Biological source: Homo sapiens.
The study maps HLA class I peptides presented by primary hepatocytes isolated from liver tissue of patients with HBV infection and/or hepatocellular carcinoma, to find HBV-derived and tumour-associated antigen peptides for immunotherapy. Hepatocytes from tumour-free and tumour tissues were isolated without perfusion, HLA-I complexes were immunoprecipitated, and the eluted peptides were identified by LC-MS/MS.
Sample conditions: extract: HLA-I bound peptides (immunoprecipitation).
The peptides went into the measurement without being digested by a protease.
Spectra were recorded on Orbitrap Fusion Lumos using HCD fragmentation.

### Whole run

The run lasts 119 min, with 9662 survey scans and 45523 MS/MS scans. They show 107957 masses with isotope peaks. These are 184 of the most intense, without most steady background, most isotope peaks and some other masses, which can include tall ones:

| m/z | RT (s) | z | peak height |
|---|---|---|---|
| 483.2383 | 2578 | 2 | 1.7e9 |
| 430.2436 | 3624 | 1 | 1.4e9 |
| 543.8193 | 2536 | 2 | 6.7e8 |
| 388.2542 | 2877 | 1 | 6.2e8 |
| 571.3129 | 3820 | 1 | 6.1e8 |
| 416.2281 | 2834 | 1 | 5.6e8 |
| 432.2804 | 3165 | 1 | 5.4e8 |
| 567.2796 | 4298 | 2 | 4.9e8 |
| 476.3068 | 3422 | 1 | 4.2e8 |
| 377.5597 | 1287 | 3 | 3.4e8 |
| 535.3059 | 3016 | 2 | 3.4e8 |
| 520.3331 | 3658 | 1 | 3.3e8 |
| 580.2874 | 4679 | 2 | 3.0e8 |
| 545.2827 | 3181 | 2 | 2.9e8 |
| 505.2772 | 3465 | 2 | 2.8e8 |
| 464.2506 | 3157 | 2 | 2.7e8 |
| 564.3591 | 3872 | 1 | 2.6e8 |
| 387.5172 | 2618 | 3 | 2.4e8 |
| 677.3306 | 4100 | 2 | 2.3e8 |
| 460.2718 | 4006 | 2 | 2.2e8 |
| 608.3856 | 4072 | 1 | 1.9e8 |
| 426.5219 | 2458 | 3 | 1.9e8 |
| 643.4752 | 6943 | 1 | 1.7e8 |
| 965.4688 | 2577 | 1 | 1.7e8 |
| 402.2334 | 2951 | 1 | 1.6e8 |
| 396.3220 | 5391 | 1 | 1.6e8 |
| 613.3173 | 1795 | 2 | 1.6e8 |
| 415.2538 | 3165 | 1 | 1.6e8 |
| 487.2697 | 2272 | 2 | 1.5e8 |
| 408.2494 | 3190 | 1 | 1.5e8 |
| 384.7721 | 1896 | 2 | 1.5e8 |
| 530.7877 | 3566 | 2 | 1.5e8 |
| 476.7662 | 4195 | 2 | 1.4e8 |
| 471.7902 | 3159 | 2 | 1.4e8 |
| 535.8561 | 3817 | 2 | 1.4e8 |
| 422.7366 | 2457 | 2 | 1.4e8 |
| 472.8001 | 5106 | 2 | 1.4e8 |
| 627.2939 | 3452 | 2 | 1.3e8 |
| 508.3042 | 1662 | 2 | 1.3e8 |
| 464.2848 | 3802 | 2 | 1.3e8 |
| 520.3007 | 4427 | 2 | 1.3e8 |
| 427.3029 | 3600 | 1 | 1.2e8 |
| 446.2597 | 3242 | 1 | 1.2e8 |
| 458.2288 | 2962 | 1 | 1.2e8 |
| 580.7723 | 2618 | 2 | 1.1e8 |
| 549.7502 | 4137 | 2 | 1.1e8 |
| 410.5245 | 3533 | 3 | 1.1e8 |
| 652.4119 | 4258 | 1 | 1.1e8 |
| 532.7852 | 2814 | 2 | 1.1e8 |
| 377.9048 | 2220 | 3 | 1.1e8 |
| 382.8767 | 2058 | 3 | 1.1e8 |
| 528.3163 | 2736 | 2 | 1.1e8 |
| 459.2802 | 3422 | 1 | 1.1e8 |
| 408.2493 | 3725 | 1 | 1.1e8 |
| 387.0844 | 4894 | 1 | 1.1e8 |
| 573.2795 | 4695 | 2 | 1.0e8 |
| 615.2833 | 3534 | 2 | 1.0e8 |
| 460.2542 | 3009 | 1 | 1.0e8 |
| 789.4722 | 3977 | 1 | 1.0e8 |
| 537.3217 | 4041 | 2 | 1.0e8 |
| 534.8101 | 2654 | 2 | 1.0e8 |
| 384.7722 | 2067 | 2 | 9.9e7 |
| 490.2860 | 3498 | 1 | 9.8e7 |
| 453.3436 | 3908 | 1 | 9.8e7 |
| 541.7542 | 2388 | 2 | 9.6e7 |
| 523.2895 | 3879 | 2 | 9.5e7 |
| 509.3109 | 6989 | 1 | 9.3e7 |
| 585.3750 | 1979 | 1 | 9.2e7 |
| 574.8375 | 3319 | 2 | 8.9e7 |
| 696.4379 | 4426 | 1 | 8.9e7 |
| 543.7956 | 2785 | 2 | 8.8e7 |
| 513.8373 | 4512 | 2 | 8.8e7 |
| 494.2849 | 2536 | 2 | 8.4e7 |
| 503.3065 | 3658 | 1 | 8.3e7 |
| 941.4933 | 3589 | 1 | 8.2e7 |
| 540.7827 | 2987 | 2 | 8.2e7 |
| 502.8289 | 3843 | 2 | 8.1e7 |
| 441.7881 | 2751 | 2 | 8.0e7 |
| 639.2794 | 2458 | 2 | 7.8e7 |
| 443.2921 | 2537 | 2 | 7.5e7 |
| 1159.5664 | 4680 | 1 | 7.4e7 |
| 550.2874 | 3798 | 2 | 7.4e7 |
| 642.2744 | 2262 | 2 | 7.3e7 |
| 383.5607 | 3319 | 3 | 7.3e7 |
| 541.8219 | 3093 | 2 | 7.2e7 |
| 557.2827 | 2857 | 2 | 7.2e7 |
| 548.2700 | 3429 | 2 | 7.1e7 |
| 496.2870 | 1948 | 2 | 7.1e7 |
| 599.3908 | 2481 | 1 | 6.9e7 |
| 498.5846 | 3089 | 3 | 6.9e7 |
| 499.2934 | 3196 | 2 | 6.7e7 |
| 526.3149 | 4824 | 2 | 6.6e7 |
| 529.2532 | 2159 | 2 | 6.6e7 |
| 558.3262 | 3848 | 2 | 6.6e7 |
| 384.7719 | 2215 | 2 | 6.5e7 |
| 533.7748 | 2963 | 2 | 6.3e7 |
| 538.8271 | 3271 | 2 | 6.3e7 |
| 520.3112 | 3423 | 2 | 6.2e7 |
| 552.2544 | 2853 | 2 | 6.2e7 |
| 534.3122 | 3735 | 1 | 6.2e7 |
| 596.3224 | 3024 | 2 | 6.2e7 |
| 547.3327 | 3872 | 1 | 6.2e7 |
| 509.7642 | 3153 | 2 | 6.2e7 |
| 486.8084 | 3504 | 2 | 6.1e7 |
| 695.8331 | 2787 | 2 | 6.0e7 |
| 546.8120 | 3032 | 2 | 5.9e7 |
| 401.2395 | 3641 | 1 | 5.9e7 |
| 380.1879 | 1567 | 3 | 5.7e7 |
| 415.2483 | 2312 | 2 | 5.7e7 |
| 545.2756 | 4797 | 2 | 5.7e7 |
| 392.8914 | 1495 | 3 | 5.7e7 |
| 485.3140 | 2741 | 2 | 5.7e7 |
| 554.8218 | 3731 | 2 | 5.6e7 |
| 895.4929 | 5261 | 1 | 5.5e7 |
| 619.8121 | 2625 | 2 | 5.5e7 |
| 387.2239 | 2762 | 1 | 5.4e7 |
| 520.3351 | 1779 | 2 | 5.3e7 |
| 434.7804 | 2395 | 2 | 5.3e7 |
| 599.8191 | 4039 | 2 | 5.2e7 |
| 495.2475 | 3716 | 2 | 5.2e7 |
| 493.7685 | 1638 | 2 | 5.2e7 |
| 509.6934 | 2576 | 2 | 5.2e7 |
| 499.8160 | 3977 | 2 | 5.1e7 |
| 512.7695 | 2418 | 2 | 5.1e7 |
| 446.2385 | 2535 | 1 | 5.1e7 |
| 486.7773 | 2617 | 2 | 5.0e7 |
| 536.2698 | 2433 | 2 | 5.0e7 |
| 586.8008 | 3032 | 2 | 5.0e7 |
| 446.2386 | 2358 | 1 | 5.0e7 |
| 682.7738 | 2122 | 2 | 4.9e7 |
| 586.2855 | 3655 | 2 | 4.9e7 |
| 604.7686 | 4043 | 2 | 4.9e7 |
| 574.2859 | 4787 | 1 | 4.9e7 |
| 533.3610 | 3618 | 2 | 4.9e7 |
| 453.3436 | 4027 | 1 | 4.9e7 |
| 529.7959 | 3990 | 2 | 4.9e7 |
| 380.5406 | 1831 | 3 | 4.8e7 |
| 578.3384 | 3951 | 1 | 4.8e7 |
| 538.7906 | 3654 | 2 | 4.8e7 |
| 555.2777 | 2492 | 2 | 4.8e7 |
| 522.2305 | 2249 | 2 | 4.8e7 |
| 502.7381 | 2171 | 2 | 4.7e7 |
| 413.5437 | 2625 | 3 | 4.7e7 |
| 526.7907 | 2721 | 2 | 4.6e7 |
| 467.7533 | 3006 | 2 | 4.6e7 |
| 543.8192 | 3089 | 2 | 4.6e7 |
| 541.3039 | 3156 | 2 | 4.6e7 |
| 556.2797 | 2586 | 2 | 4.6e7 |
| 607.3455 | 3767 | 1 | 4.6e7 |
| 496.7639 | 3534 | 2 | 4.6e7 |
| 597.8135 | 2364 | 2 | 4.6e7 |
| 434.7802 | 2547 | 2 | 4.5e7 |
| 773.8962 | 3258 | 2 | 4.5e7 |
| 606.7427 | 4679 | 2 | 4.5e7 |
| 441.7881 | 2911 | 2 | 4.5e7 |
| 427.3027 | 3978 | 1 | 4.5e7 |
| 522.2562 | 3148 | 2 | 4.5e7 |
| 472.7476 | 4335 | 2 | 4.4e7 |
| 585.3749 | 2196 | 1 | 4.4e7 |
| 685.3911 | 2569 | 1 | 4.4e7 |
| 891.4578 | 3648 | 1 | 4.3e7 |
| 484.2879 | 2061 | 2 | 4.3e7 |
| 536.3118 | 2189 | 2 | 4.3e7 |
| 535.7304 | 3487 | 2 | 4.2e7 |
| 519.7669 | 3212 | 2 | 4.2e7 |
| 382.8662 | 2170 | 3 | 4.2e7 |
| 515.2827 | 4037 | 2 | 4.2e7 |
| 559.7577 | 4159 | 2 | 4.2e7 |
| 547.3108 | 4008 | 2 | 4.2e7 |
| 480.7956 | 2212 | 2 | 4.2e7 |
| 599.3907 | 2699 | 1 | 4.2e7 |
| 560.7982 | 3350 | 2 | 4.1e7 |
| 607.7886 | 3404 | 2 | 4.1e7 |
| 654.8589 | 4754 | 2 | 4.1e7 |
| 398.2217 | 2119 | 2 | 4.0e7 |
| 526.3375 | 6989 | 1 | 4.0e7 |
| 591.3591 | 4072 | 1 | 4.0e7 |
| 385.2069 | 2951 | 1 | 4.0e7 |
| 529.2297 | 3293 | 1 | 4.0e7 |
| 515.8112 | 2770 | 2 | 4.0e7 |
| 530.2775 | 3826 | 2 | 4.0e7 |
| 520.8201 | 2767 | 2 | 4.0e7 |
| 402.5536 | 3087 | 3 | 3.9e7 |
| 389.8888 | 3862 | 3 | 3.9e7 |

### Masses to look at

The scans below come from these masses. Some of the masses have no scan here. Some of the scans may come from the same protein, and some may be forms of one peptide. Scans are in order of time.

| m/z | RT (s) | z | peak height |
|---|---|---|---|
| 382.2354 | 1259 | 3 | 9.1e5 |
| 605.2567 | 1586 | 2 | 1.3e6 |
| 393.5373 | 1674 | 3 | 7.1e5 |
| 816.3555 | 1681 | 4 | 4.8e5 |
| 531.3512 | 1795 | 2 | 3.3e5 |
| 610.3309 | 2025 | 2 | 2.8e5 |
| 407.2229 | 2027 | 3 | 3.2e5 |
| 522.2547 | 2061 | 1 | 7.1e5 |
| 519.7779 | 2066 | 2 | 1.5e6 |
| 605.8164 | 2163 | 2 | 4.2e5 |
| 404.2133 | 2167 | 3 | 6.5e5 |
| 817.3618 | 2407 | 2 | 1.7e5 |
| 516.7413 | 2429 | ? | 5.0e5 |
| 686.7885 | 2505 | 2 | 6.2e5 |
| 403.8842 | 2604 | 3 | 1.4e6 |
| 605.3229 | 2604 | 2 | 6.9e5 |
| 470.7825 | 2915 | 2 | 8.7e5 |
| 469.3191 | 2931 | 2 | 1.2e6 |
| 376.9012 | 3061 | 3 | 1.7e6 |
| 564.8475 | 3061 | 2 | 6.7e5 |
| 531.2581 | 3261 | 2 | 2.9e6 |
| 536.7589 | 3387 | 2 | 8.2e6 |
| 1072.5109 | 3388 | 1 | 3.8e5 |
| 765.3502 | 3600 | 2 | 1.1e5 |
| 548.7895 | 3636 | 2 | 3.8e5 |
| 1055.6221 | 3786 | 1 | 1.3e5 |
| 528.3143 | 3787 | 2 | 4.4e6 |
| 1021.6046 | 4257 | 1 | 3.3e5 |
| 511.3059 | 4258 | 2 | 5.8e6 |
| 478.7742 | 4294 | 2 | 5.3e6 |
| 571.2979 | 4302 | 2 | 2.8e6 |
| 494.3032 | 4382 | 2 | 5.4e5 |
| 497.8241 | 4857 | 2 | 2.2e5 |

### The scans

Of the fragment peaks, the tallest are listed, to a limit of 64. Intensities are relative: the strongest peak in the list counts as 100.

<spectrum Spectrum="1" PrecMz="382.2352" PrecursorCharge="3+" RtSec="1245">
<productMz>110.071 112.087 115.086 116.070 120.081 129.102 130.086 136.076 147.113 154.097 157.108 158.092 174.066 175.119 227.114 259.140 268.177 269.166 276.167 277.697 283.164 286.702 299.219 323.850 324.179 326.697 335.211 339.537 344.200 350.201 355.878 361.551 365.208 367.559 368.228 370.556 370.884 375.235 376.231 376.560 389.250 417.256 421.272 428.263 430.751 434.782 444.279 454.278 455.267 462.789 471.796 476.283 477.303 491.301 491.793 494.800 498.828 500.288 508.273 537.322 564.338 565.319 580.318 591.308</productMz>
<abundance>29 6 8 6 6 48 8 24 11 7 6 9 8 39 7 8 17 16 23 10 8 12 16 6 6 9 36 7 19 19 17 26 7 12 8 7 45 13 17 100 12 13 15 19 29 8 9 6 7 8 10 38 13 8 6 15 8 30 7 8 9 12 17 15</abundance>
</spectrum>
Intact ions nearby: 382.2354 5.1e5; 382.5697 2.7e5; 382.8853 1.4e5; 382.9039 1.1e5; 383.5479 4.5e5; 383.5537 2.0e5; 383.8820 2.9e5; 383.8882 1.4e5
Fragment matches: 112.087 (imm(R-NH3)) | 157.108 (y1-H2O) | 158.092 (y1-NH3) | 175.119 (y1) | 259.140 (y2-NH3) | 268.177 (b2-NH3) | 276.167 (y2) | 277.697 (b4++) | 326.697 (b5-NH3++) | 335.211 (b5++) | 339.537 (y8+++) | 365.208 (y6-H2O++) | 376.231 (parent-H2O+++) | 376.560 (parent-NH3+++) | 389.250 (y3) | 430.751 (y7++) | 476.283 (y4) | 500.288 (y8-NH3++) | 591.308 (y5)
Best match: KRLRDSITR (0.99)
From: Phosphoinositide 3-kinase adapter protein 1 (PIK3AP1, Q6ZUJ8)

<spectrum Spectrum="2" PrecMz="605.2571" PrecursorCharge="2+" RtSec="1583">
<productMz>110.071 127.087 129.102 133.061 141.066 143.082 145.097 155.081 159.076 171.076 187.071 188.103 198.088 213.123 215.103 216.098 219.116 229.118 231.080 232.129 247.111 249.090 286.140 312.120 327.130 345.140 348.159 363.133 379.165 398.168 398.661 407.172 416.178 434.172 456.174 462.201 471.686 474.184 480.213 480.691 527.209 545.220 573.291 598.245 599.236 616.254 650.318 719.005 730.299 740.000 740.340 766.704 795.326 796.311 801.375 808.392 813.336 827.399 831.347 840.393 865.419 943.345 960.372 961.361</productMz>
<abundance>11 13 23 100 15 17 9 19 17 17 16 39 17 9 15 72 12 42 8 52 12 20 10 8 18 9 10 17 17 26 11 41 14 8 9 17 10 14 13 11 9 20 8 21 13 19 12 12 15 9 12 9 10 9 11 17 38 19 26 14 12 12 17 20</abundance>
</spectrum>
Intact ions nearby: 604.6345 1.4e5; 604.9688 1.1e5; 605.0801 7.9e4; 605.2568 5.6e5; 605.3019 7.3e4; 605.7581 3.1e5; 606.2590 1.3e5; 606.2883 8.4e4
Fragment matches: 133.061 (y1) | 143.082 (int AA) | 188.103 (a2) | 198.088 (b2-H2O) | 215.103 (y2-NH3) | 216.098 (b2) | 219.116 (int M[+15.9949]V-CO) | 231.080 (int TM[+15.9949]-H2O) | 232.129 (y2) | 247.111 (int M[+15.9949]V) | 249.090 (int TM[+15.9949]) | 327.130 (b3-H2O) | 345.140 (b3) | 348.159 (int TM[+15.9949]V) | 363.133 (int NTM[+15.9949]) | 379.165 (y3) | 434.172 (int ANTM[+15.9949]) | 456.174 (b4-H2O) | 462.201 (y4-H2O) | 474.184 (b4) | 480.213 (y4) | 527.209 (b5-H2O) | 545.220 (b5) | 598.245 (b6-H2O) | 599.236 (b6-NH3) | 616.254 (b6) | 730.299 (b7) | 801.375 (y8-CH4SO) | 813.336 (b8-H2O) | 831.347 (b8) | 960.372 (b9-H2O) | 961.361 (b9-NH3)
Best match: NTEEAANTM[+15.9949]VN (0.99)
From: Polypyrimidine tract-binding protein 1 (PTBP1, P26599)

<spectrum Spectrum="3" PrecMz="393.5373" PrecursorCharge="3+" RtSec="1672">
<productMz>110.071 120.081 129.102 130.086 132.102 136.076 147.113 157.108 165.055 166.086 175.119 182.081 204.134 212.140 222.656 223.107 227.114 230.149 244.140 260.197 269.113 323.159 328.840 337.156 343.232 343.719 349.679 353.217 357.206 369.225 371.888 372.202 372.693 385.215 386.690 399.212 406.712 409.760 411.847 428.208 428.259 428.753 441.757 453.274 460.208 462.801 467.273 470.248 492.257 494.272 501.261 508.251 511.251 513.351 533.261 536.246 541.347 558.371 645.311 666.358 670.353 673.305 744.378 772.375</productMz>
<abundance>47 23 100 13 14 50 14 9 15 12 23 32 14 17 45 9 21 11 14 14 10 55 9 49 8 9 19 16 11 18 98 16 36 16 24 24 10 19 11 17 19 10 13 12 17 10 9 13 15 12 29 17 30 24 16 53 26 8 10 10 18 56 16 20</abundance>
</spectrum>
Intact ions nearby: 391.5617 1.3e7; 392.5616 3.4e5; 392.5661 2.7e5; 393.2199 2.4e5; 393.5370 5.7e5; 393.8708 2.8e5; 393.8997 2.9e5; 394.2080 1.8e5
Fragment matches: 110.071 (imm(H)) | 132.102 (y1) | 136.076 (imm(Y)) | 227.114 (b2-NH3) | 244.140 (b2) | 260.197 (y2) | 337.156 (b5++) | 343.232 (y3-CH4SO) | 386.690 (b6++) | 460.208 (b7++) | 508.251 (a4) | 536.246 (b4) | 645.311 (a5) | 673.305 (b5) | 744.378 (a6) | 772.375 (b6)
Best match: SRYEHVM[+15.9949]KL (0.99)
From: Procollagen galactosyltransferase 1 (COLGALT1, Q8NBJ5)

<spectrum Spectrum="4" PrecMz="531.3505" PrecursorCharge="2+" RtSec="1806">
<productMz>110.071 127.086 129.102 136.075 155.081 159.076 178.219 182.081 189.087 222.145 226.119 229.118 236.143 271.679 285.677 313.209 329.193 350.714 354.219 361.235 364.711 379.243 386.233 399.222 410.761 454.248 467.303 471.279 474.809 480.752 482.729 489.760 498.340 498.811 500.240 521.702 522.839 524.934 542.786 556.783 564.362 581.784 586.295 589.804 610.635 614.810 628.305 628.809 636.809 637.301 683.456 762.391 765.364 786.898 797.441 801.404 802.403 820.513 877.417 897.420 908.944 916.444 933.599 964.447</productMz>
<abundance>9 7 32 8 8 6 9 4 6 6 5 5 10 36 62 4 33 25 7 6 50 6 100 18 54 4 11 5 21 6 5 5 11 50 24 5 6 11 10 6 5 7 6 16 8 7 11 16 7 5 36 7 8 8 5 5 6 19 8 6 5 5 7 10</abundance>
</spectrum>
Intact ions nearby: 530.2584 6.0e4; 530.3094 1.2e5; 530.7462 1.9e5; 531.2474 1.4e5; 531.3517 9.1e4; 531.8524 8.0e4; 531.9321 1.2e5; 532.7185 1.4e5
Fragment matches: 110.071 (imm(H)) | 361.235 (b3-H2O) | 379.243 (b3) | 410.761 (y7++) | 467.303 (y8++) | 498.340 (y4) | 522.839 (parent-NH3++) | 564.362 (b5) | 683.456 (y6) | 820.513 (y7) | 933.599 (y8)
Best match: KLHGKPIRI (0.99)
From: Polypyrimidine tract-binding protein 1 (PTBP1, P26599)

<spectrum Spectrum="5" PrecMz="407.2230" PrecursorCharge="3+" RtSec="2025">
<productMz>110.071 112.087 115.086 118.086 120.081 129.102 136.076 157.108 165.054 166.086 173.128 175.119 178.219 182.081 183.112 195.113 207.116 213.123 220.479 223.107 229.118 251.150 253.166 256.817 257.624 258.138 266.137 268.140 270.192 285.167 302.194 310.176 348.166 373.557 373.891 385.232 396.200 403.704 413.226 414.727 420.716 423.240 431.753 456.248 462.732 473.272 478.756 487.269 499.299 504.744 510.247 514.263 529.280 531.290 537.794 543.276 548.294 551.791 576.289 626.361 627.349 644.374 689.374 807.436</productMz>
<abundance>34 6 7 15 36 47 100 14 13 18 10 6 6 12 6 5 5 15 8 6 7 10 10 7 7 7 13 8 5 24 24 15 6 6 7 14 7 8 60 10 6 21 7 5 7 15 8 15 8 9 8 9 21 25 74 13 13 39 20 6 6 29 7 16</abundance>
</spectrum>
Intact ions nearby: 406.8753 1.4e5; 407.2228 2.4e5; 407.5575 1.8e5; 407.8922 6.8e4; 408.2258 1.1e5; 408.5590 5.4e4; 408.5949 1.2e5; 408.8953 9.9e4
Fragment matches: 112.087 (imm(R-NH3)) | 118.086 (y1) | 136.076 (imm(Y)) | 207.116 (b3++) | 229.118 (y2-H2O) | 268.140 (b2-NH3) | 270.192 (int LR) | 285.167 (b2) | 385.232 (a3) | 396.200 (b3-NH3) | 413.226 (b3) | 414.727 (b6-NH3++) | 423.240 (b6++) | 478.756 (b7-NH3++) | 487.269 (b7++) | 514.263 (y4-NH3) | 531.290 (y4) | 543.276 (b8-NH3++) | 548.294 (a4) | 551.791 (b8++) | 576.289 (b4) | 626.361 (y5-H2O) | 627.349 (y5-NH3) | 644.374 (y5) | 689.374 (b5) | 807.436 (y6)
Best match: RQQYLRQEV (0.99)
From: Synaptosomal-associated protein 29 (SNAP29, O95721)

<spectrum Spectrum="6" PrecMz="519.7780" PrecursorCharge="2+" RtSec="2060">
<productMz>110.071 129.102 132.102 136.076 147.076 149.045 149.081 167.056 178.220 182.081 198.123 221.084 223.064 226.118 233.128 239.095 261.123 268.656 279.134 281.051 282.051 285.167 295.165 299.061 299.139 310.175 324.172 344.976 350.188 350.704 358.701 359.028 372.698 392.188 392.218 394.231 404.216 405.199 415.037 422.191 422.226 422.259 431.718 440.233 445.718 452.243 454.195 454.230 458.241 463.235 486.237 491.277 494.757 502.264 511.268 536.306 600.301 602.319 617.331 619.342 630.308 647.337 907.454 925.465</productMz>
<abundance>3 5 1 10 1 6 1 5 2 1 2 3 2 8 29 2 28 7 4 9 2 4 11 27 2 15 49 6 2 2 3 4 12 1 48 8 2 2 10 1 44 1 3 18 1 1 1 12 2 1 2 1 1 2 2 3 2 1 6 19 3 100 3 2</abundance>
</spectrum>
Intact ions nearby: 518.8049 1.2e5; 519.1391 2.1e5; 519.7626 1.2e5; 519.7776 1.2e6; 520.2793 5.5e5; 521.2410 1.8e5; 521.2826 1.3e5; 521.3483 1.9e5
Fragment matches: 110.071 (imm(H)) | 132.102 (y1) | 136.076 (imm(Y)) | 198.123 (int PQ-CO) | 226.118 (int PQ) | 233.128 (int PY-CO) | 261.123 (int PY) | 285.167 (b2) | 295.165 (y2) | 324.172 (b5++) | 372.698 (b6++) | 392.218 (y3) | 394.231 (a3) | 404.216 (b3-H2O) | 405.199 (b3-NH3) | 422.226 (b3) | 445.718 (b7-NH3++) | 454.230 (b7++) | 486.237 (int PQPY) | 502.264 (y4-H2O) | 511.268 (parent-NH3++) | 600.301 (y5-NH3) | 617.331 (y5) | 619.342 (a5) | 630.308 (b5-NH3) | 647.337 (b5) | 907.454 (b7)
Best match: RQHPQPYI (0.99)
From: NADH dehydrogenase [ubiquinone] 1 beta subcomplex subunit 9 (NDUFB9, Q9Y6M9)

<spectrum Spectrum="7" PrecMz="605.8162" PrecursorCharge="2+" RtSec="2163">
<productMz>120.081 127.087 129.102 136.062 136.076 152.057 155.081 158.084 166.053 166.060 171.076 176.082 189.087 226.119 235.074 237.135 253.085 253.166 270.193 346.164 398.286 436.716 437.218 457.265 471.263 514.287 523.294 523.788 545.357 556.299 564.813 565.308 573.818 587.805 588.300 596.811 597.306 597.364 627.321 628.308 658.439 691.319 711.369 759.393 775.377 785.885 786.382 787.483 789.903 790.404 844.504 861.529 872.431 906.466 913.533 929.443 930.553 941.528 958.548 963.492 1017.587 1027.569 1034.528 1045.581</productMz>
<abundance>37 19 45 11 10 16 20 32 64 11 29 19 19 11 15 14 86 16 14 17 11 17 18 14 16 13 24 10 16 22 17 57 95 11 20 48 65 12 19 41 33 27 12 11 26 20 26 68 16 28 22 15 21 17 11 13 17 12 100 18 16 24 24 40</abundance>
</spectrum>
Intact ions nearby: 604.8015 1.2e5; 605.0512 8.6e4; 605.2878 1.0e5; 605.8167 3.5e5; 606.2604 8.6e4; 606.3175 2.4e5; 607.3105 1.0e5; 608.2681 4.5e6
Fragment matches: 120.081 (imm(F)) | 166.053 (y1) | 189.087 (y2-CH4SO) | 235.074 (y2-H2O) | 253.085 (y2) | 253.166 (b2-NH3) | 270.193 (b2) | 398.286 (b3) | 471.263 (b8-NH3++) | 514.287 (b9-H2O++) | 523.294 (b9++) | 545.357 (b4) | 573.818 (parent-CH4SO++) | 596.811 (parent-H2O++) | 597.306 (parent-NH3++) | 658.439 (b5) | 787.483 (b6) | 844.504 (b7) | 930.553 (a8) | 941.528 (b8-NH3) | 958.548 (b8) | 1017.587 (a9) | 1027.569 (b9-H2O) | 1045.581 (b9)
Best match: IRKFLEGNSM[+15.9949] (0.99)
From: Phosphoinositide 3-kinase adapter protein 1 (PIK3AP1, Q6ZUJ8)

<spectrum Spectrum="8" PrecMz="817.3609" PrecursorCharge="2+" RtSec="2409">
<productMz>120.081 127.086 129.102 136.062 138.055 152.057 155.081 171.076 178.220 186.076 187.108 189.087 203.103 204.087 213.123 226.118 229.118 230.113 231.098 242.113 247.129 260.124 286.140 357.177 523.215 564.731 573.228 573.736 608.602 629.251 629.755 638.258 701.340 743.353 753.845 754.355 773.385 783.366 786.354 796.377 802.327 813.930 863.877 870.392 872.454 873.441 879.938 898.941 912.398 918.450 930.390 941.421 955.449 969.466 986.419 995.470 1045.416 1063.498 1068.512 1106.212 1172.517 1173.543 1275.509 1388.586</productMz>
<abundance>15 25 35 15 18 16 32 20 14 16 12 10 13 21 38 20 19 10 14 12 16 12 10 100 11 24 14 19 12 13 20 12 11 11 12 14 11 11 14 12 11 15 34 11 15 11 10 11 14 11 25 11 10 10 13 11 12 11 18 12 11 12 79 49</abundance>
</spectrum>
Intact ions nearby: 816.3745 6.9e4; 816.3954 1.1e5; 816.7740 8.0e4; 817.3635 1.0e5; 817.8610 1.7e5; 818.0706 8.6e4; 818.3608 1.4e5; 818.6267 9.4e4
Fragment matches: -
Best match: not identified

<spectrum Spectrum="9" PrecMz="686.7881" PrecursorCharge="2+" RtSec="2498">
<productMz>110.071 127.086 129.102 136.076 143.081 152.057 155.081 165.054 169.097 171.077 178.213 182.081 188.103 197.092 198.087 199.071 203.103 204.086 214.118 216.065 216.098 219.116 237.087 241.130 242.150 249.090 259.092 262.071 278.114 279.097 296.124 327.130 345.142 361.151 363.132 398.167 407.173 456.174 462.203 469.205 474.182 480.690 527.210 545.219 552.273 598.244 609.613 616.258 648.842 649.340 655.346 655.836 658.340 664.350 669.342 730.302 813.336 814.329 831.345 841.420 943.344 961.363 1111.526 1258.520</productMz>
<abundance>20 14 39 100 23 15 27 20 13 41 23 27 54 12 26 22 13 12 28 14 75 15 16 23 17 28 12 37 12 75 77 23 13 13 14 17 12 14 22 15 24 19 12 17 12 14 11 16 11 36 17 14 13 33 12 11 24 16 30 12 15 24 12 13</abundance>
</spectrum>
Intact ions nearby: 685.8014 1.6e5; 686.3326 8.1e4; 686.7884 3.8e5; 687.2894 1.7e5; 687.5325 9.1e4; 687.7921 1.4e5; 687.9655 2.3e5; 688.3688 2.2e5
Compared with scan 2, the neutral mass is about 163.06 Da heavier. Recurring here: scan 2's b2, b3, b4, b5, b6, b7 and b8. Moved by the same mass: scan 2's y1 to 296.124 (y2 here).
Fragment matches: 136.076 (imm(Y)) | 143.081 (int AA) | 182.081 (y1) | 188.103 (a2) | 198.087 (b2-H2O) | 199.071 (b2-NH3) | 214.118 (int VN) | 216.098 (b2) | 249.090 (int TM[+15.9949]) | 259.092 (int EE) | 278.114 (y2-H2O) | 279.097 (y2-NH3) | 296.124 (y2) | 327.130 (b3-H2O) | 345.142 (b3) | 361.151 (int M[+15.9949]VN) | 363.132 (int NTM[+15.9949]) | 456.174 (b4-H2O) | 462.203 (int NTM[+15.9949]V) | 474.182 (b4) | 527.210 (b5-H2O) | 545.219 (b5) | 598.244 (b6-H2O) | 616.258 (b6) | 730.302 (b7) | 813.336 (b8-H2O) | 814.329 (b8-NH3) | 831.345 (b8) | 961.363 (b9-NH3) | 1258.520 (y11)
Best match: NTEEAANTM[+15.9949]VNY (0.99)
From: Polypyrimidine tract-binding protein 1 (PTBP1, P26599)

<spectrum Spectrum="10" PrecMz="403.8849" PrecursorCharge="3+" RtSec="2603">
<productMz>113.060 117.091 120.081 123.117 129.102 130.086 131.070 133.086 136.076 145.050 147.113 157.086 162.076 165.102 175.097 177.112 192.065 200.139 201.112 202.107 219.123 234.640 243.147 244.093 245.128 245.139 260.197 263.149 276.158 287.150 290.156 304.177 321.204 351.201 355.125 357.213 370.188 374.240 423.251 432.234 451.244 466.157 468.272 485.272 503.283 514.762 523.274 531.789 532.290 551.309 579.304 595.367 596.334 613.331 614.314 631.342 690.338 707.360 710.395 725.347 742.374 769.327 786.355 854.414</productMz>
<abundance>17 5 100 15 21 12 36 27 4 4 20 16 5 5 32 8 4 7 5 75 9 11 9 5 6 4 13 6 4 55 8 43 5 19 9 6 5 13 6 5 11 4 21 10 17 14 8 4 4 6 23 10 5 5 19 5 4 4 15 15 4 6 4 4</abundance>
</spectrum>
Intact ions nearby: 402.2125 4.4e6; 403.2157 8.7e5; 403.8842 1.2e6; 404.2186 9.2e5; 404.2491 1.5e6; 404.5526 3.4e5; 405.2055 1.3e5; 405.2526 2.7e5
Fragment matches: 120.081 (imm(F)) | 129.102 (y1-H2O) | 130.086 (y1-NH3) | 147.113 (y1) | 244.093 (int EN) | 260.197 (y2) | 287.150 (b2-NH3) | 290.156 (b4++) | 304.177 (b2) | 357.213 (y3-NH3) | 374.240 (y3) | 423.251 (a3) | 432.234 (int RFQ) | 451.244 (b3) | 485.272 (y4-H2O) | 503.283 (y4) | 531.789 (y8++) | 532.290 (y8++ iso1) | 551.309 (a4) | 579.304 (b4) | 613.331 (y5-H2O) | 614.314 (y5-NH3) | 631.342 (y5) | 690.338 (b5-NH3) | 707.360 (b5) | 742.374 (y6-NH3)
Best match: FRFQQENLK (0.99)
From: Phosphoinositide 3-kinase adapter protein 1 (PIK3AP1, Q6ZUJ8)

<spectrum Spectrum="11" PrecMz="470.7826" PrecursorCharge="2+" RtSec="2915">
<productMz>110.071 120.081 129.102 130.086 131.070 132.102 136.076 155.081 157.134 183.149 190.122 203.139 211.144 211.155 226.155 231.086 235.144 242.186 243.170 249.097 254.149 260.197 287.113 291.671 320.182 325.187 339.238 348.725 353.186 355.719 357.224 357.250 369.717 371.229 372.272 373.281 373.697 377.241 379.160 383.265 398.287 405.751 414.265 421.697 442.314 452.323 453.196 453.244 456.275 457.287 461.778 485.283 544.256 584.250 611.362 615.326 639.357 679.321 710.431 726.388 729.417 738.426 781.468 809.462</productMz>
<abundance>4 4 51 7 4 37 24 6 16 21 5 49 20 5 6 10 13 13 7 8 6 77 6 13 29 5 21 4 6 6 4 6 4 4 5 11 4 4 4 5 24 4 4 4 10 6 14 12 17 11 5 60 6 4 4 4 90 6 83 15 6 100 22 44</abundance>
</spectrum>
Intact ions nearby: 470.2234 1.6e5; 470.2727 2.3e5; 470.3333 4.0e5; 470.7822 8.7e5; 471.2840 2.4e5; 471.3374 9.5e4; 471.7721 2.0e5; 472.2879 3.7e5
Fragment matches: 132.102 (y1) | 155.081 (int PG) | 203.139 (y2) | 254.149 (int PGV) | 291.671 (b5++) | 320.182 (b6++) | 325.187 (int PGVA) | 357.224 (b3) | 369.717 (b7++) | 457.287 (a4) | 461.778 (parent-H2O++) | 485.283 (b4) | 611.362 (a6) | 639.357 (b6) | 710.431 (a7) | 738.426 (b7) | 781.468 (a8) | 809.462 (b8)
Best match: RLSQPGVAI (0.95)
From: Lon protease homolog 2, peroxisomal (LONP2, Q86WA8)

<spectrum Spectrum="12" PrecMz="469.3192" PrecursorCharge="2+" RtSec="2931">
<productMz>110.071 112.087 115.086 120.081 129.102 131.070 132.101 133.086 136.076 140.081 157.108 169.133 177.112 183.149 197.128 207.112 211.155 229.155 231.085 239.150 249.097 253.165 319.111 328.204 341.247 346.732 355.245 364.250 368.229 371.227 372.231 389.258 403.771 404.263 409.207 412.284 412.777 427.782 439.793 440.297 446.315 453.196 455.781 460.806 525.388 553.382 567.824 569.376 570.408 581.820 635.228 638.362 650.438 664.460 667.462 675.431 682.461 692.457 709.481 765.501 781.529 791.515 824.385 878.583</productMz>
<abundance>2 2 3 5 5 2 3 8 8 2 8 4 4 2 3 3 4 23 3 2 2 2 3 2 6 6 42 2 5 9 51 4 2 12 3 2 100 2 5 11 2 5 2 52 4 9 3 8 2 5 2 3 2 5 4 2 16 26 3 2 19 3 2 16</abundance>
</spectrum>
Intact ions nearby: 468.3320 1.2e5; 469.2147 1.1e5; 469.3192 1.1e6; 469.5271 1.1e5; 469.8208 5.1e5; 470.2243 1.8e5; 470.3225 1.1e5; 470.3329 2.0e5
Fragment matches: 112.087 (imm(R-NH3)) | 132.101 (y1) | 229.155 (y2) | 239.150 (b2-NH3) | 346.732 (b6-NH3++) | 355.245 (b6++) | 368.229 (y3-NH3) | 403.771 (b7++) | 440.297 (b4) | 460.806 (parent-NH3++) | 525.388 (a5) | 553.382 (b5) | 569.376 (y5) | 682.461 (y6) | 692.457 (b6-NH3) | 709.481 (b6) | 781.529 (y7)
Best match: RVIAIRPI (0.99)
From: Lon protease homolog 2, peroxisomal (LONP2, Q86WA8)

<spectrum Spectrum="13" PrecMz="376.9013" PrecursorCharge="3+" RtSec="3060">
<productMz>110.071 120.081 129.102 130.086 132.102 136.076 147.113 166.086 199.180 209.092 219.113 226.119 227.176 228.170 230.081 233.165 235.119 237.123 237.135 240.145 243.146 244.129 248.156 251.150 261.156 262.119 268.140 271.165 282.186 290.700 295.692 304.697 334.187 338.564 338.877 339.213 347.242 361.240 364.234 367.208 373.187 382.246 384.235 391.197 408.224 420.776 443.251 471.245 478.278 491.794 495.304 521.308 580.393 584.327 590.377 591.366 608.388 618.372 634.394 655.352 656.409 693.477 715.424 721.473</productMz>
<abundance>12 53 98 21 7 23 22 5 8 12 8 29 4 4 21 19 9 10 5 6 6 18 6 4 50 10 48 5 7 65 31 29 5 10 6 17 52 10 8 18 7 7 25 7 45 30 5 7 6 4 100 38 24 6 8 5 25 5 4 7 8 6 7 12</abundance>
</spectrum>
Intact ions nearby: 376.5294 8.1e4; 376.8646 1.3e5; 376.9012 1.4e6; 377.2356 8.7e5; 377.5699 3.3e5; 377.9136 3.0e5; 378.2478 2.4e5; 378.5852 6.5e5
Fragment matches: 120.081 (imm(F)) | 129.102 (y1-H2O) | 130.086 (y1-NH3) | 147.113 (y1) | 199.180 (int IL-CO) | 227.176 (int IL) | 228.170 (int VK) | 240.145 (a2) | 243.146 (y2-H2O) | 244.129 (y2-NH3) | 248.156 (b4++) | 261.156 (y2) | 262.119 (int FN) | 268.140 (b2) | 295.692 (b5-H2O++) | 304.697 (b5++) | 339.213 (a3) | 361.240 (b6++) | 367.208 (b3) | 391.197 (y3-NH3) | 408.224 (y3) | 478.278 (b4-NH3) | 491.794 (b8++) | 495.304 (b4) | 521.308 (y4) | 580.393 (a5) | 590.377 (b5-H2O) | 591.366 (b5-NH3) | 608.388 (b5) | 634.394 (y5) | 693.477 (a6) | 721.473 (b6)
Best match: [-17.0265]-QRVKILFNK (0.99)
From: Polypyrimidine tract-binding protein 1 (PTBP1, P26599)

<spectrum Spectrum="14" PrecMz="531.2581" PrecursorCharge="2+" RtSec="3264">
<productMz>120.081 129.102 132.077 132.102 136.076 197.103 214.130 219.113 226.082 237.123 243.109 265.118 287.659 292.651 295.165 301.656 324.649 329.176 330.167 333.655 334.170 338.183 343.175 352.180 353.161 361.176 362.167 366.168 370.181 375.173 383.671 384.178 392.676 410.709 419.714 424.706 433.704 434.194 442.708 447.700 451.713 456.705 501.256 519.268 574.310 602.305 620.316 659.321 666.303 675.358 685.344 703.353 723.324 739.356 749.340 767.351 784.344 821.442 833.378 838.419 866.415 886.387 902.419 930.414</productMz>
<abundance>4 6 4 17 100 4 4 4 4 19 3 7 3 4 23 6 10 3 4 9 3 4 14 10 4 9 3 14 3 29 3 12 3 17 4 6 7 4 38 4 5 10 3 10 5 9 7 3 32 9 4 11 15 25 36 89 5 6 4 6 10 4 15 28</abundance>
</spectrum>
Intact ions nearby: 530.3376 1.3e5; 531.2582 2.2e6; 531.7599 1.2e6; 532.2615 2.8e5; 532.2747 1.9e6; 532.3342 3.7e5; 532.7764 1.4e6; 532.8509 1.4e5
Fragment matches: 120.081 (imm(F)) | 132.102 (y1) | 136.076 (imm(Y)) | 197.103 (b2-NH3) | 214.130 (b2) | 237.123 (int TY-CO) | 265.118 (int TY) | 295.165 (y2) | 324.649 (b6-H2O++) | 333.655 (b6++) | 375.173 (b7-H2O++) | 384.178 (b7++) | 456.705 (b8-H2O++) | 501.256 (b5-H2O) | 519.268 (b5) | 602.305 (b6-CH4SO) | 666.303 (b6) | 703.353 (b7-CH4SO) | 739.356 (a7) | 749.340 (b7-H2O) | 767.351 (b7) | 866.415 (b8-CH4SO) | 902.419 (a8) | 930.414 (b8)
Best match: GRFGTM[+15.9949]TYL (0.99)
From: Phosphorylase b kinase regulatory subunit alpha, skeletal muscle isoform (PHKA1, P46020)

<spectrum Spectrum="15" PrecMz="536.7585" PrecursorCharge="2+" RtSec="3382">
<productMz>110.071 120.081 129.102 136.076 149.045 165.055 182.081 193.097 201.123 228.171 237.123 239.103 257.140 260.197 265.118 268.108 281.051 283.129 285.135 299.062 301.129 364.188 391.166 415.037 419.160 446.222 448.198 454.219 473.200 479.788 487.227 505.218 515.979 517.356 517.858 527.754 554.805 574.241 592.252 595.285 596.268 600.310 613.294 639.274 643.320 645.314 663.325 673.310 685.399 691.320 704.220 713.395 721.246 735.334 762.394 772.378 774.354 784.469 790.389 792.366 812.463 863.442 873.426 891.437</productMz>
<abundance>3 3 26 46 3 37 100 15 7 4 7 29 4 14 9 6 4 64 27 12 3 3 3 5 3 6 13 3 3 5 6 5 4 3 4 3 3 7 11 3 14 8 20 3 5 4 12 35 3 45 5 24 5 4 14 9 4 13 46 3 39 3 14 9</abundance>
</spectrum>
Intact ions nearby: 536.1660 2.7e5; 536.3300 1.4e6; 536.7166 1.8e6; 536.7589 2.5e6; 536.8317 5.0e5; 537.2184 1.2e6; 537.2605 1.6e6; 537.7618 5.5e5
Fragment matches: 110.071 (imm(H)) | 120.081 (imm(F)) | 136.076 (imm(Y)) | 182.081 (y1) | 201.123 (int VT) | 257.140 (a2) | 265.118 (y2-H2O) | 283.129 (y2) | 285.135 (b2) | 301.129 (int HY) | 364.188 (y3-H2O) | 446.222 (b8++) | 448.198 (b3) | 454.219 (y8-H2O++) | 505.218 (b4) | 527.754 (parent-H2O++) | 574.241 (b5-H2O) | 592.252 (b5) | 663.325 (a6) | 673.310 (b6-H2O) | 691.320 (b6) | 762.394 (a7) | 772.378 (b7-H2O) | 790.389 (b7) | 863.442 (a8) | 873.426 (b8-H2O) | 891.437 (b8)
Best match: FHYGSVVTY (0.99)
From: Complement receptor type 1 (CR1, P17927) (or a close relative)
Likely co-fragmented peptide: RQSDLLVKL (2+), giving 260.197 (y2) | 487.227 (b4) | 600.310 (b5) | 713.395 (b6) | 812.463 (b7)

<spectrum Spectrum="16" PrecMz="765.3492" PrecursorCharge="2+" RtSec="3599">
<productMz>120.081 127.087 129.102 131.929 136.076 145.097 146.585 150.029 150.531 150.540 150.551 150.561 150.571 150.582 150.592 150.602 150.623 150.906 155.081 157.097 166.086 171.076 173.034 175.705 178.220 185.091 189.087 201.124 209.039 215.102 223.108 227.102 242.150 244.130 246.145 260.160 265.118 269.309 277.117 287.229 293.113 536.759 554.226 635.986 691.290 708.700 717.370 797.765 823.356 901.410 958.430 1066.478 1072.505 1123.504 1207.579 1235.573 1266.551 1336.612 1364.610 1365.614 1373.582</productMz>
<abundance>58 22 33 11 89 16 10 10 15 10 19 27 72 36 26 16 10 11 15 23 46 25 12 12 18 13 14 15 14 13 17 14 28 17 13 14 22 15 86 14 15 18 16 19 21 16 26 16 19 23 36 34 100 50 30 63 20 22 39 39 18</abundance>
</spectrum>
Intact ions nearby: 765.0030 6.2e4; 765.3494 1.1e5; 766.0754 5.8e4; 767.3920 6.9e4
Fragment matches: 120.081 (imm(F)) | 127.087 (int GP-CO) | 129.102 (a2) | 136.076 (imm(Y)) | 155.081 (int GP) | 157.097 (b2) | 166.086 (y1) | 227.102 (int PE) | 244.130 (b3) | 265.118 (int EY-CO) | 277.117 (y2-H2O) | 293.113 (int EY) | 536.759 (b10++) | 717.370 (b7) | 1066.478 (y8) | 1072.505 (b10) | 1123.504 (y9) | 1207.579 (a11) | 1235.573 (b11) | 1336.612 (a12) | 1364.610 (b12) | 1365.614 (b12 iso1) | 1373.582 (y11)
Best match: VGSYGPRPEEYEF (0.99)
From: Rho GDP-dissociation inhibitor 2 (ARHGDIB, P52566)

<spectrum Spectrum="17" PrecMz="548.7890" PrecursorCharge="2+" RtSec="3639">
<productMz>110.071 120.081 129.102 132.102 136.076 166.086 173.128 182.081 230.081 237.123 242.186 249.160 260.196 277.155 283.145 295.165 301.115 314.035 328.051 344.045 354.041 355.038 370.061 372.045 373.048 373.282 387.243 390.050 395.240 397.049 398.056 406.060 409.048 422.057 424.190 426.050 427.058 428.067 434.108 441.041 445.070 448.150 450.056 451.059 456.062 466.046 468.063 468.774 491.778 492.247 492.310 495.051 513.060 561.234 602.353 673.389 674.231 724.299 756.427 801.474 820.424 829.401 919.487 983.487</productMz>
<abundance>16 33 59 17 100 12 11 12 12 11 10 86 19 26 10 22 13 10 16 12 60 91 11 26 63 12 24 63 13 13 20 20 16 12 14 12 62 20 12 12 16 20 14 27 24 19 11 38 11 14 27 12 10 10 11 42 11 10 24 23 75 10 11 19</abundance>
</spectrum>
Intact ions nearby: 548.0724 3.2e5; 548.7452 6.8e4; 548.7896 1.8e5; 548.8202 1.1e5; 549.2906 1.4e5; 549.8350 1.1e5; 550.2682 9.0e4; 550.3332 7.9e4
Fragment matches: 132.102 (y1) | 136.076 (imm(Y)) | 242.186 (y2-H2O) | 249.160 (a2) | 260.196 (y2) | 277.155 (b2) | 301.115 (int AND) | 373.282 (y3) | 424.190 (b3) | 448.150 (int M[+15.9949]AND) | 492.247 (y8++) | 602.353 (y5) | 673.389 (y6) | 724.299 (b6) | 756.427 (y7-CH4SO) | 820.424 (y7) | 919.487 (y8-CH4SO) | 983.487 (y8)
Best match: LYM[+15.9949]ANDLKL (0.99)
From: Glutathione S-transferase kappa 1 (GSTK1, Q9Y2Q3)

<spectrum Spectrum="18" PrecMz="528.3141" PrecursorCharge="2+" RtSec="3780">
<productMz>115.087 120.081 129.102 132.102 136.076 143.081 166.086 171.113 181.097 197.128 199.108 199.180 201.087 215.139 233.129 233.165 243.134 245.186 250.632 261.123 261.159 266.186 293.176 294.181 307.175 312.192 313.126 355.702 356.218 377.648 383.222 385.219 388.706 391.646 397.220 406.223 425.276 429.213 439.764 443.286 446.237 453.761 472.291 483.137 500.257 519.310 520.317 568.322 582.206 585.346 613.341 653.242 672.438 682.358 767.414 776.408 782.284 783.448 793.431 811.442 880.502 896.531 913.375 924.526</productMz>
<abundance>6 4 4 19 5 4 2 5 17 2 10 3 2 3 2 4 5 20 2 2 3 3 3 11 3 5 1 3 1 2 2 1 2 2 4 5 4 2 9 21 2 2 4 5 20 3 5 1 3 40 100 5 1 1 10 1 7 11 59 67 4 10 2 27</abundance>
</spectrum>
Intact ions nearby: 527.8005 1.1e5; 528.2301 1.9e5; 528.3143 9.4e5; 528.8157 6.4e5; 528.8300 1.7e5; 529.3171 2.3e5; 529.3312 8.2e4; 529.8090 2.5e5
Fragment matches: 132.102 (y1) | 171.113 (int PT-CO) | 181.097 (int PT-H2O) | 197.128 (int TL-H2O) | 199.108 (int PT) | 215.139 (int TL) | 245.186 (y2) | 250.632 (b4++) | 294.181 (int IPT-H2O) | 307.175 (b5++) | 312.192 (int IPT) | 355.702 (b6++) | 397.220 (b7-H2O++) | 406.223 (b7++) | 425.276 (y4-H2O) | 443.286 (y4) | 453.761 (b8-H2O++) | 500.257 (b4) | 519.310 (parent-H2O++) | 585.346 (a5) | 613.341 (b5) | 783.448 (a7) | 793.431 (b7-H2O) | 811.442 (b7) | 896.531 (a8) | 924.526 (b8)
Best match: RQTNIPTLI (0.99)
From: Cleavage stimulation factor subunit 2 (CSTF2, P33240)

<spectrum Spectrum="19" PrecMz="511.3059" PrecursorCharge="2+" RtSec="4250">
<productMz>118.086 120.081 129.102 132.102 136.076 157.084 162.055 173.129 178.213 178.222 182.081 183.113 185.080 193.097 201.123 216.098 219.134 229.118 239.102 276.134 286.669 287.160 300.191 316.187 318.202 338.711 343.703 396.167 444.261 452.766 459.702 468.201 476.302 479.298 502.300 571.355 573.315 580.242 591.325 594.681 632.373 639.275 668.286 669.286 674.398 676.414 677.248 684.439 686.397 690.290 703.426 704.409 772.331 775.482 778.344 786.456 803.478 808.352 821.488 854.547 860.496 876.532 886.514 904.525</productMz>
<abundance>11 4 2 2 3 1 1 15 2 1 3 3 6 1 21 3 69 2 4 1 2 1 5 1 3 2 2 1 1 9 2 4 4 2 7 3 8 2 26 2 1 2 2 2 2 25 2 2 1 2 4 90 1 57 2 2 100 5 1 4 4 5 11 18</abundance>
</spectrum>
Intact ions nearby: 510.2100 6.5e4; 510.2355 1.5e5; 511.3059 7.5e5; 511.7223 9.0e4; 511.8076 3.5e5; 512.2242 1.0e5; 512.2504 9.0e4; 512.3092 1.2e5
Fragment matches: 118.086 (y1) | 173.129 (a2) | 183.113 (b2-H2O) | 201.123 (b2) | 219.134 (y2) | 300.191 (y3-H2O) | 318.202 (y3) | 343.703 (b7-H2O++) | 452.766 (b9++) | 502.300 (parent-H2O++) | 676.414 (a7) | 686.397 (b7-H2O) | 704.409 (b7) | 775.482 (a8) | 803.478 (b8) | 821.488 (y8) | 876.532 (a9) | 886.514 (b9-H2O) | 904.525 (b9)
Best match: VTHLPVGVTV (0.98)
From: Striated muscle preferentially expressed protein kinase (SPEG, Q15772)

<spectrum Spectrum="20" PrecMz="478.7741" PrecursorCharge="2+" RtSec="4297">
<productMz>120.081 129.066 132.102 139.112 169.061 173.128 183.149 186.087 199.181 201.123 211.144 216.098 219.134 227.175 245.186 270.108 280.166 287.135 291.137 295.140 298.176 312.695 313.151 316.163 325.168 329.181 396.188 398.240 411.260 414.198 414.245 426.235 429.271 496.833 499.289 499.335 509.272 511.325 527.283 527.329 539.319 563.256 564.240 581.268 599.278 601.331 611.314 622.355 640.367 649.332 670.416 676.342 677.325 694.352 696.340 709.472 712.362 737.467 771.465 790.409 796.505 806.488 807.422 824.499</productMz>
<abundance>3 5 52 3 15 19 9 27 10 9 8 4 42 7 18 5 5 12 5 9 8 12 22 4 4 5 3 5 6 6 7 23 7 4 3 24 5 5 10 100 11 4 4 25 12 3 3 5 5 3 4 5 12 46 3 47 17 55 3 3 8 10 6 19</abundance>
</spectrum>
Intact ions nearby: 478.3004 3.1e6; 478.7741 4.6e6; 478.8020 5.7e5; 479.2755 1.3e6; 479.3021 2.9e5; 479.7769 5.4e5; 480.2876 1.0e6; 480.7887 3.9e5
Fragment matches: 132.102 (y1) | 169.061 (b2-NH3) | 186.087 (b2) | 227.175 (y2-H2O) | 245.186 (y2) | 270.108 (b3-NH3) | 287.135 (b3) | 295.140 (int PSQ-H2O) | 313.151 (int PSQ) | 329.181 (int SQL) | 414.198 (int QTPS) | 426.235 (int PSQL) | 539.319 (int PSQLL) | 581.268 (b6-H2O) | 599.278 (b6) | 670.416 (y6) | 694.352 (b7-H2O) | 712.362 (b7) | 771.465 (y7)
Best match: GQTPSQLLI (0.98)
From: Lipopolysaccharide-responsive and beige-like anchor protein (LRBA, P50851) (or a close relative)

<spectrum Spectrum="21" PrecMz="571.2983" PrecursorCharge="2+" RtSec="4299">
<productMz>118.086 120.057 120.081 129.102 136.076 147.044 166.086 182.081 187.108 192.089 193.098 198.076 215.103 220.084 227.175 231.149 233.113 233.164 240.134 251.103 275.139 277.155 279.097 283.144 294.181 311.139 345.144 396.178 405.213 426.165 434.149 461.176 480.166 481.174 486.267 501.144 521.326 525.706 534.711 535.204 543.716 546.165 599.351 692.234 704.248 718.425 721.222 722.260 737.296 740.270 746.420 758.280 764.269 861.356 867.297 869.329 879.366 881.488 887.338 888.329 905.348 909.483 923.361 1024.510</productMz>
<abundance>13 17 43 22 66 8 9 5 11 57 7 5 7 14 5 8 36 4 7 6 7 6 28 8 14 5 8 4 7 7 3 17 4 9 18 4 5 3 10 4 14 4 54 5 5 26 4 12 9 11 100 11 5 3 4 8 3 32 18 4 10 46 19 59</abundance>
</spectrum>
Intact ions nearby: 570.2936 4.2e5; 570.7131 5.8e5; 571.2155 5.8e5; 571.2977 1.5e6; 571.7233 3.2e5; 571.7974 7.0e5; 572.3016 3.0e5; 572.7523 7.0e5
Fragment matches: 118.086 (y1) | 120.081 (imm(F)) | 136.076 (imm(Y)) | 215.103 (y2-H2O) | 233.113 (y2) | 251.103 (int YD-CO) | 279.097 (int YD) | 283.144 (int FY-CO) | 311.139 (int FY) | 396.178 (y3) | 426.165 (int FYD) | 486.267 (b4) | 599.351 (b5) | 718.425 (a6) | 746.420 (b6) | 881.488 (a7) | 909.483 (b7) | 1024.510 (b8)
Best match: RTVELFYDV (0.99)
From: Glutathione S-transferase kappa 1 (GSTK1, Q9Y2Q3)

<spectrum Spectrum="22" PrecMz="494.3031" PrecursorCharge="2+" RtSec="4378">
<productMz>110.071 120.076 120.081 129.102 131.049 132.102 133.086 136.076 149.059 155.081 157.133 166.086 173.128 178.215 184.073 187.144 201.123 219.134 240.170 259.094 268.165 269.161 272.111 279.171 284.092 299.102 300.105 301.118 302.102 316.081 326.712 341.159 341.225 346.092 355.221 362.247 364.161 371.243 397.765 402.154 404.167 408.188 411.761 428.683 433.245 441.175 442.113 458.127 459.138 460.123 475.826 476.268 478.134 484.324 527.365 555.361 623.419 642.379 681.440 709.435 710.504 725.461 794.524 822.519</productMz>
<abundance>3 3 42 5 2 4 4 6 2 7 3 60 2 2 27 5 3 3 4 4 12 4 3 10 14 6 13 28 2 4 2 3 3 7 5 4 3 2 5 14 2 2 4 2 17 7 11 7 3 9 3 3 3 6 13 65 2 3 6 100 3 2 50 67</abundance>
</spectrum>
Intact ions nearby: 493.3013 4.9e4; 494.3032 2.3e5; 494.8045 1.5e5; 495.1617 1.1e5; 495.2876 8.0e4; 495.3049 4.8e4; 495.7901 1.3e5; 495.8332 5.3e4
Fragment matches: 120.081 (imm(F)) | 155.081 (int PG) | 166.086 (y1) | 268.165 (int PGL) | 279.171 (y2) | 326.712 (b6++) | 355.221 (b7++) | 371.243 (b3) | 411.761 (b8++) | 433.245 (y4) | 484.324 (b4) | 527.365 (a5) | 555.361 (b5) | 681.440 (a7) | 709.435 (b7) | 794.524 (a8) | 822.519 (b8)
Best match: LRTLAPGLF (0.99)
From: Dehydrogenase/reductase SDR family member 7B (DHRS7B, Q6IAN0)

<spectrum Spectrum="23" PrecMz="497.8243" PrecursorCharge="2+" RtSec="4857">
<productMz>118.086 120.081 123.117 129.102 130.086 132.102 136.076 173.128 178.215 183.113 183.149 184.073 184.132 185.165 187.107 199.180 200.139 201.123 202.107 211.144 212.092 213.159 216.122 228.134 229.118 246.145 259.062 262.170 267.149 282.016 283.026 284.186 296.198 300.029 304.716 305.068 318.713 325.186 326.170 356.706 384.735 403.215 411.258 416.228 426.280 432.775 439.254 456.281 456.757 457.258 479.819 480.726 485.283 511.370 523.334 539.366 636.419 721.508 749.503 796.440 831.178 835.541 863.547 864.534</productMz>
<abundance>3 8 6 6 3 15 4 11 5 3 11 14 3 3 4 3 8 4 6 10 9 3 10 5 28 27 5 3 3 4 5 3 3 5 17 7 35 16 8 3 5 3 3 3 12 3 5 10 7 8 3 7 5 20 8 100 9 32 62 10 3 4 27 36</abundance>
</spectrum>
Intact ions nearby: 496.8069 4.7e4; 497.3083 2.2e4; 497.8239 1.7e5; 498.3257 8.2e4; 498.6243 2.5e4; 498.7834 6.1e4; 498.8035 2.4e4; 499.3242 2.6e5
Fragment matches: 132.102 (y1) | 183.149 (int LP-CO) | 185.165 (int VL-CO) | 211.144 (int LP) | 213.159 (int VL) | 228.134 (y2-H2O) | 229.118 (y2-NH3) | 246.145 (y2) | 318.713 (b6++) | 325.186 (int PLN) | 426.280 (b4) | 439.254 (y4-NH3) | 456.281 (y4) | 511.370 (a5) | 539.366 (b5) | 636.419 (b6) | 721.508 (a7) | 749.503 (b7) | 863.547 (b8)
Best match: GRVLLPLNL (0.99)
From: Complement receptor type 1 (CR1, P17927)

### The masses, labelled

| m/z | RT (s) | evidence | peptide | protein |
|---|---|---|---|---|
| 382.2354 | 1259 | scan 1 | KRLRDSITR | PIK3AP1 |
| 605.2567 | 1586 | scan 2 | NTEEAANTM[+15.9949]VN | PTBP1 |
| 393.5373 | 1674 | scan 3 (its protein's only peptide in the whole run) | SRYEHVM[+15.9949]KL | COLGALT1 (rests on one peptide) |
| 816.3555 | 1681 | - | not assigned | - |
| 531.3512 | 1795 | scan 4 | KLHGKPIRI | PTBP1 |
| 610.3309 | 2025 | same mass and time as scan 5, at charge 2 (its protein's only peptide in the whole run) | RQQYLRQEV | SNAP29 (rests on one peptide) |
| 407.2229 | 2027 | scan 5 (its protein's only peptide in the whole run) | RQQYLRQEV | SNAP29 (rests on one peptide) |
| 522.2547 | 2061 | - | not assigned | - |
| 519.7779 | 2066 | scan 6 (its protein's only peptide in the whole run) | RQHPQPYI | NDUFB9 (rests on one peptide) |
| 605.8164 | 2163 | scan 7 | IRKFLEGNSM[+15.9949] | PIK3AP1 |
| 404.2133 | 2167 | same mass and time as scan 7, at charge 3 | IRKFLEGNSM[+15.9949] | PIK3AP1 |
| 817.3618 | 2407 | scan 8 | not assigned | - |
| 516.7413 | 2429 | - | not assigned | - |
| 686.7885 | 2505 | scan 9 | NTEEAANTM[+15.9949]VNY | PTBP1 |
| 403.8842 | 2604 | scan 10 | FRFQQENLK | PIK3AP1 |
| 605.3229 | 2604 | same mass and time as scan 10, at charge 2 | FRFQQENLK | PIK3AP1 |
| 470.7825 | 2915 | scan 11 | RLSQPGVAI | LONP2 |
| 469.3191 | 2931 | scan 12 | RVIAIRPI | LONP2 |
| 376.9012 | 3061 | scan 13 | [-17.0265]-QRVKILFNK | PTBP1 |
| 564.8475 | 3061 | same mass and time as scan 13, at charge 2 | [-17.0265]-QRVKILFNK | PTBP1 |
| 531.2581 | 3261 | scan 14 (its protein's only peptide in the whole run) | GRFGTM[+15.9949]TYL | PHKA1 (rests on one peptide) |
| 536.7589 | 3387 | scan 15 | FHYGSVVTY | CR1 (or a close relative) |
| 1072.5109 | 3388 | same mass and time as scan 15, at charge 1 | FHYGSVVTY | CR1 (or a close relative) |
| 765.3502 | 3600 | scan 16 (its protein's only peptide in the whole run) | VGSYGPRPEEYEF | ARHGDIB (rests on one peptide) |
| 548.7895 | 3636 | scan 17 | LYM[+15.9949]ANDLKL | GSTK1 |
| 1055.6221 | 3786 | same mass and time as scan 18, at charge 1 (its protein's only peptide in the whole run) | RQTNIPTLI | CSTF2 (rests on one peptide) |
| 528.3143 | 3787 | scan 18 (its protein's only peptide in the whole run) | RQTNIPTLI | CSTF2 (rests on one peptide) |
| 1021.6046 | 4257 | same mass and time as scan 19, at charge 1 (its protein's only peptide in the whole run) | VTHLPVGVTV | SPEG (rests on one peptide) |
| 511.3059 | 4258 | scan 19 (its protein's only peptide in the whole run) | VTHLPVGVTV | SPEG (rests on one peptide) |
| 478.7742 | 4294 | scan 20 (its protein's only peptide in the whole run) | GQTPSQLLI | LRBA (or a close relative) (rests on one peptide) |
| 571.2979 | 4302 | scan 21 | RTVELFYDV | GSTK1 |
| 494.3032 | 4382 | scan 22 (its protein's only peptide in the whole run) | LRTLAPGLF | DHRS7B (rests on one peptide) |
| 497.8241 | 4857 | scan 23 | GRVLLPLNL | CR1 |

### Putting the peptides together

- Scans 1, 7 and 10: 3 peptides of Phosphoinositide 3-kinase adapter protein 1 (PIK3AP1, Q6ZUJ8). These scans cover residues 485-494 and 643-659 of its 805 residues.
- Scans 2, 4, 9 and 13: 4 peptides of Polypyrimidine tract-binding protein 1 (PTBP1, P26599). These scans cover residues 102-113, 391-399 and 424-432 of its 557 residues.
- Scans 11 and 12: 2 peptides of Lon protease homolog 2, peroxisomal (LONP2, Q86WA8). These scans cover residues 241-248 and 650-658 of its 852 residues.
- Scans 15 and 23: 2 peptides of Complement receptor type 1 (CR1, P17927). These scans cover residues 185-193 and 1721-1729 of its 2039 residues. 1 of the peptides could also come from a close relative.
- Scans 17 and 21: 2 peptides of Glutathione S-transferase kappa 1 (GSTK1, Q9Y2Q3). These scans cover residues 6-14 and 64-72 of its 226 residues.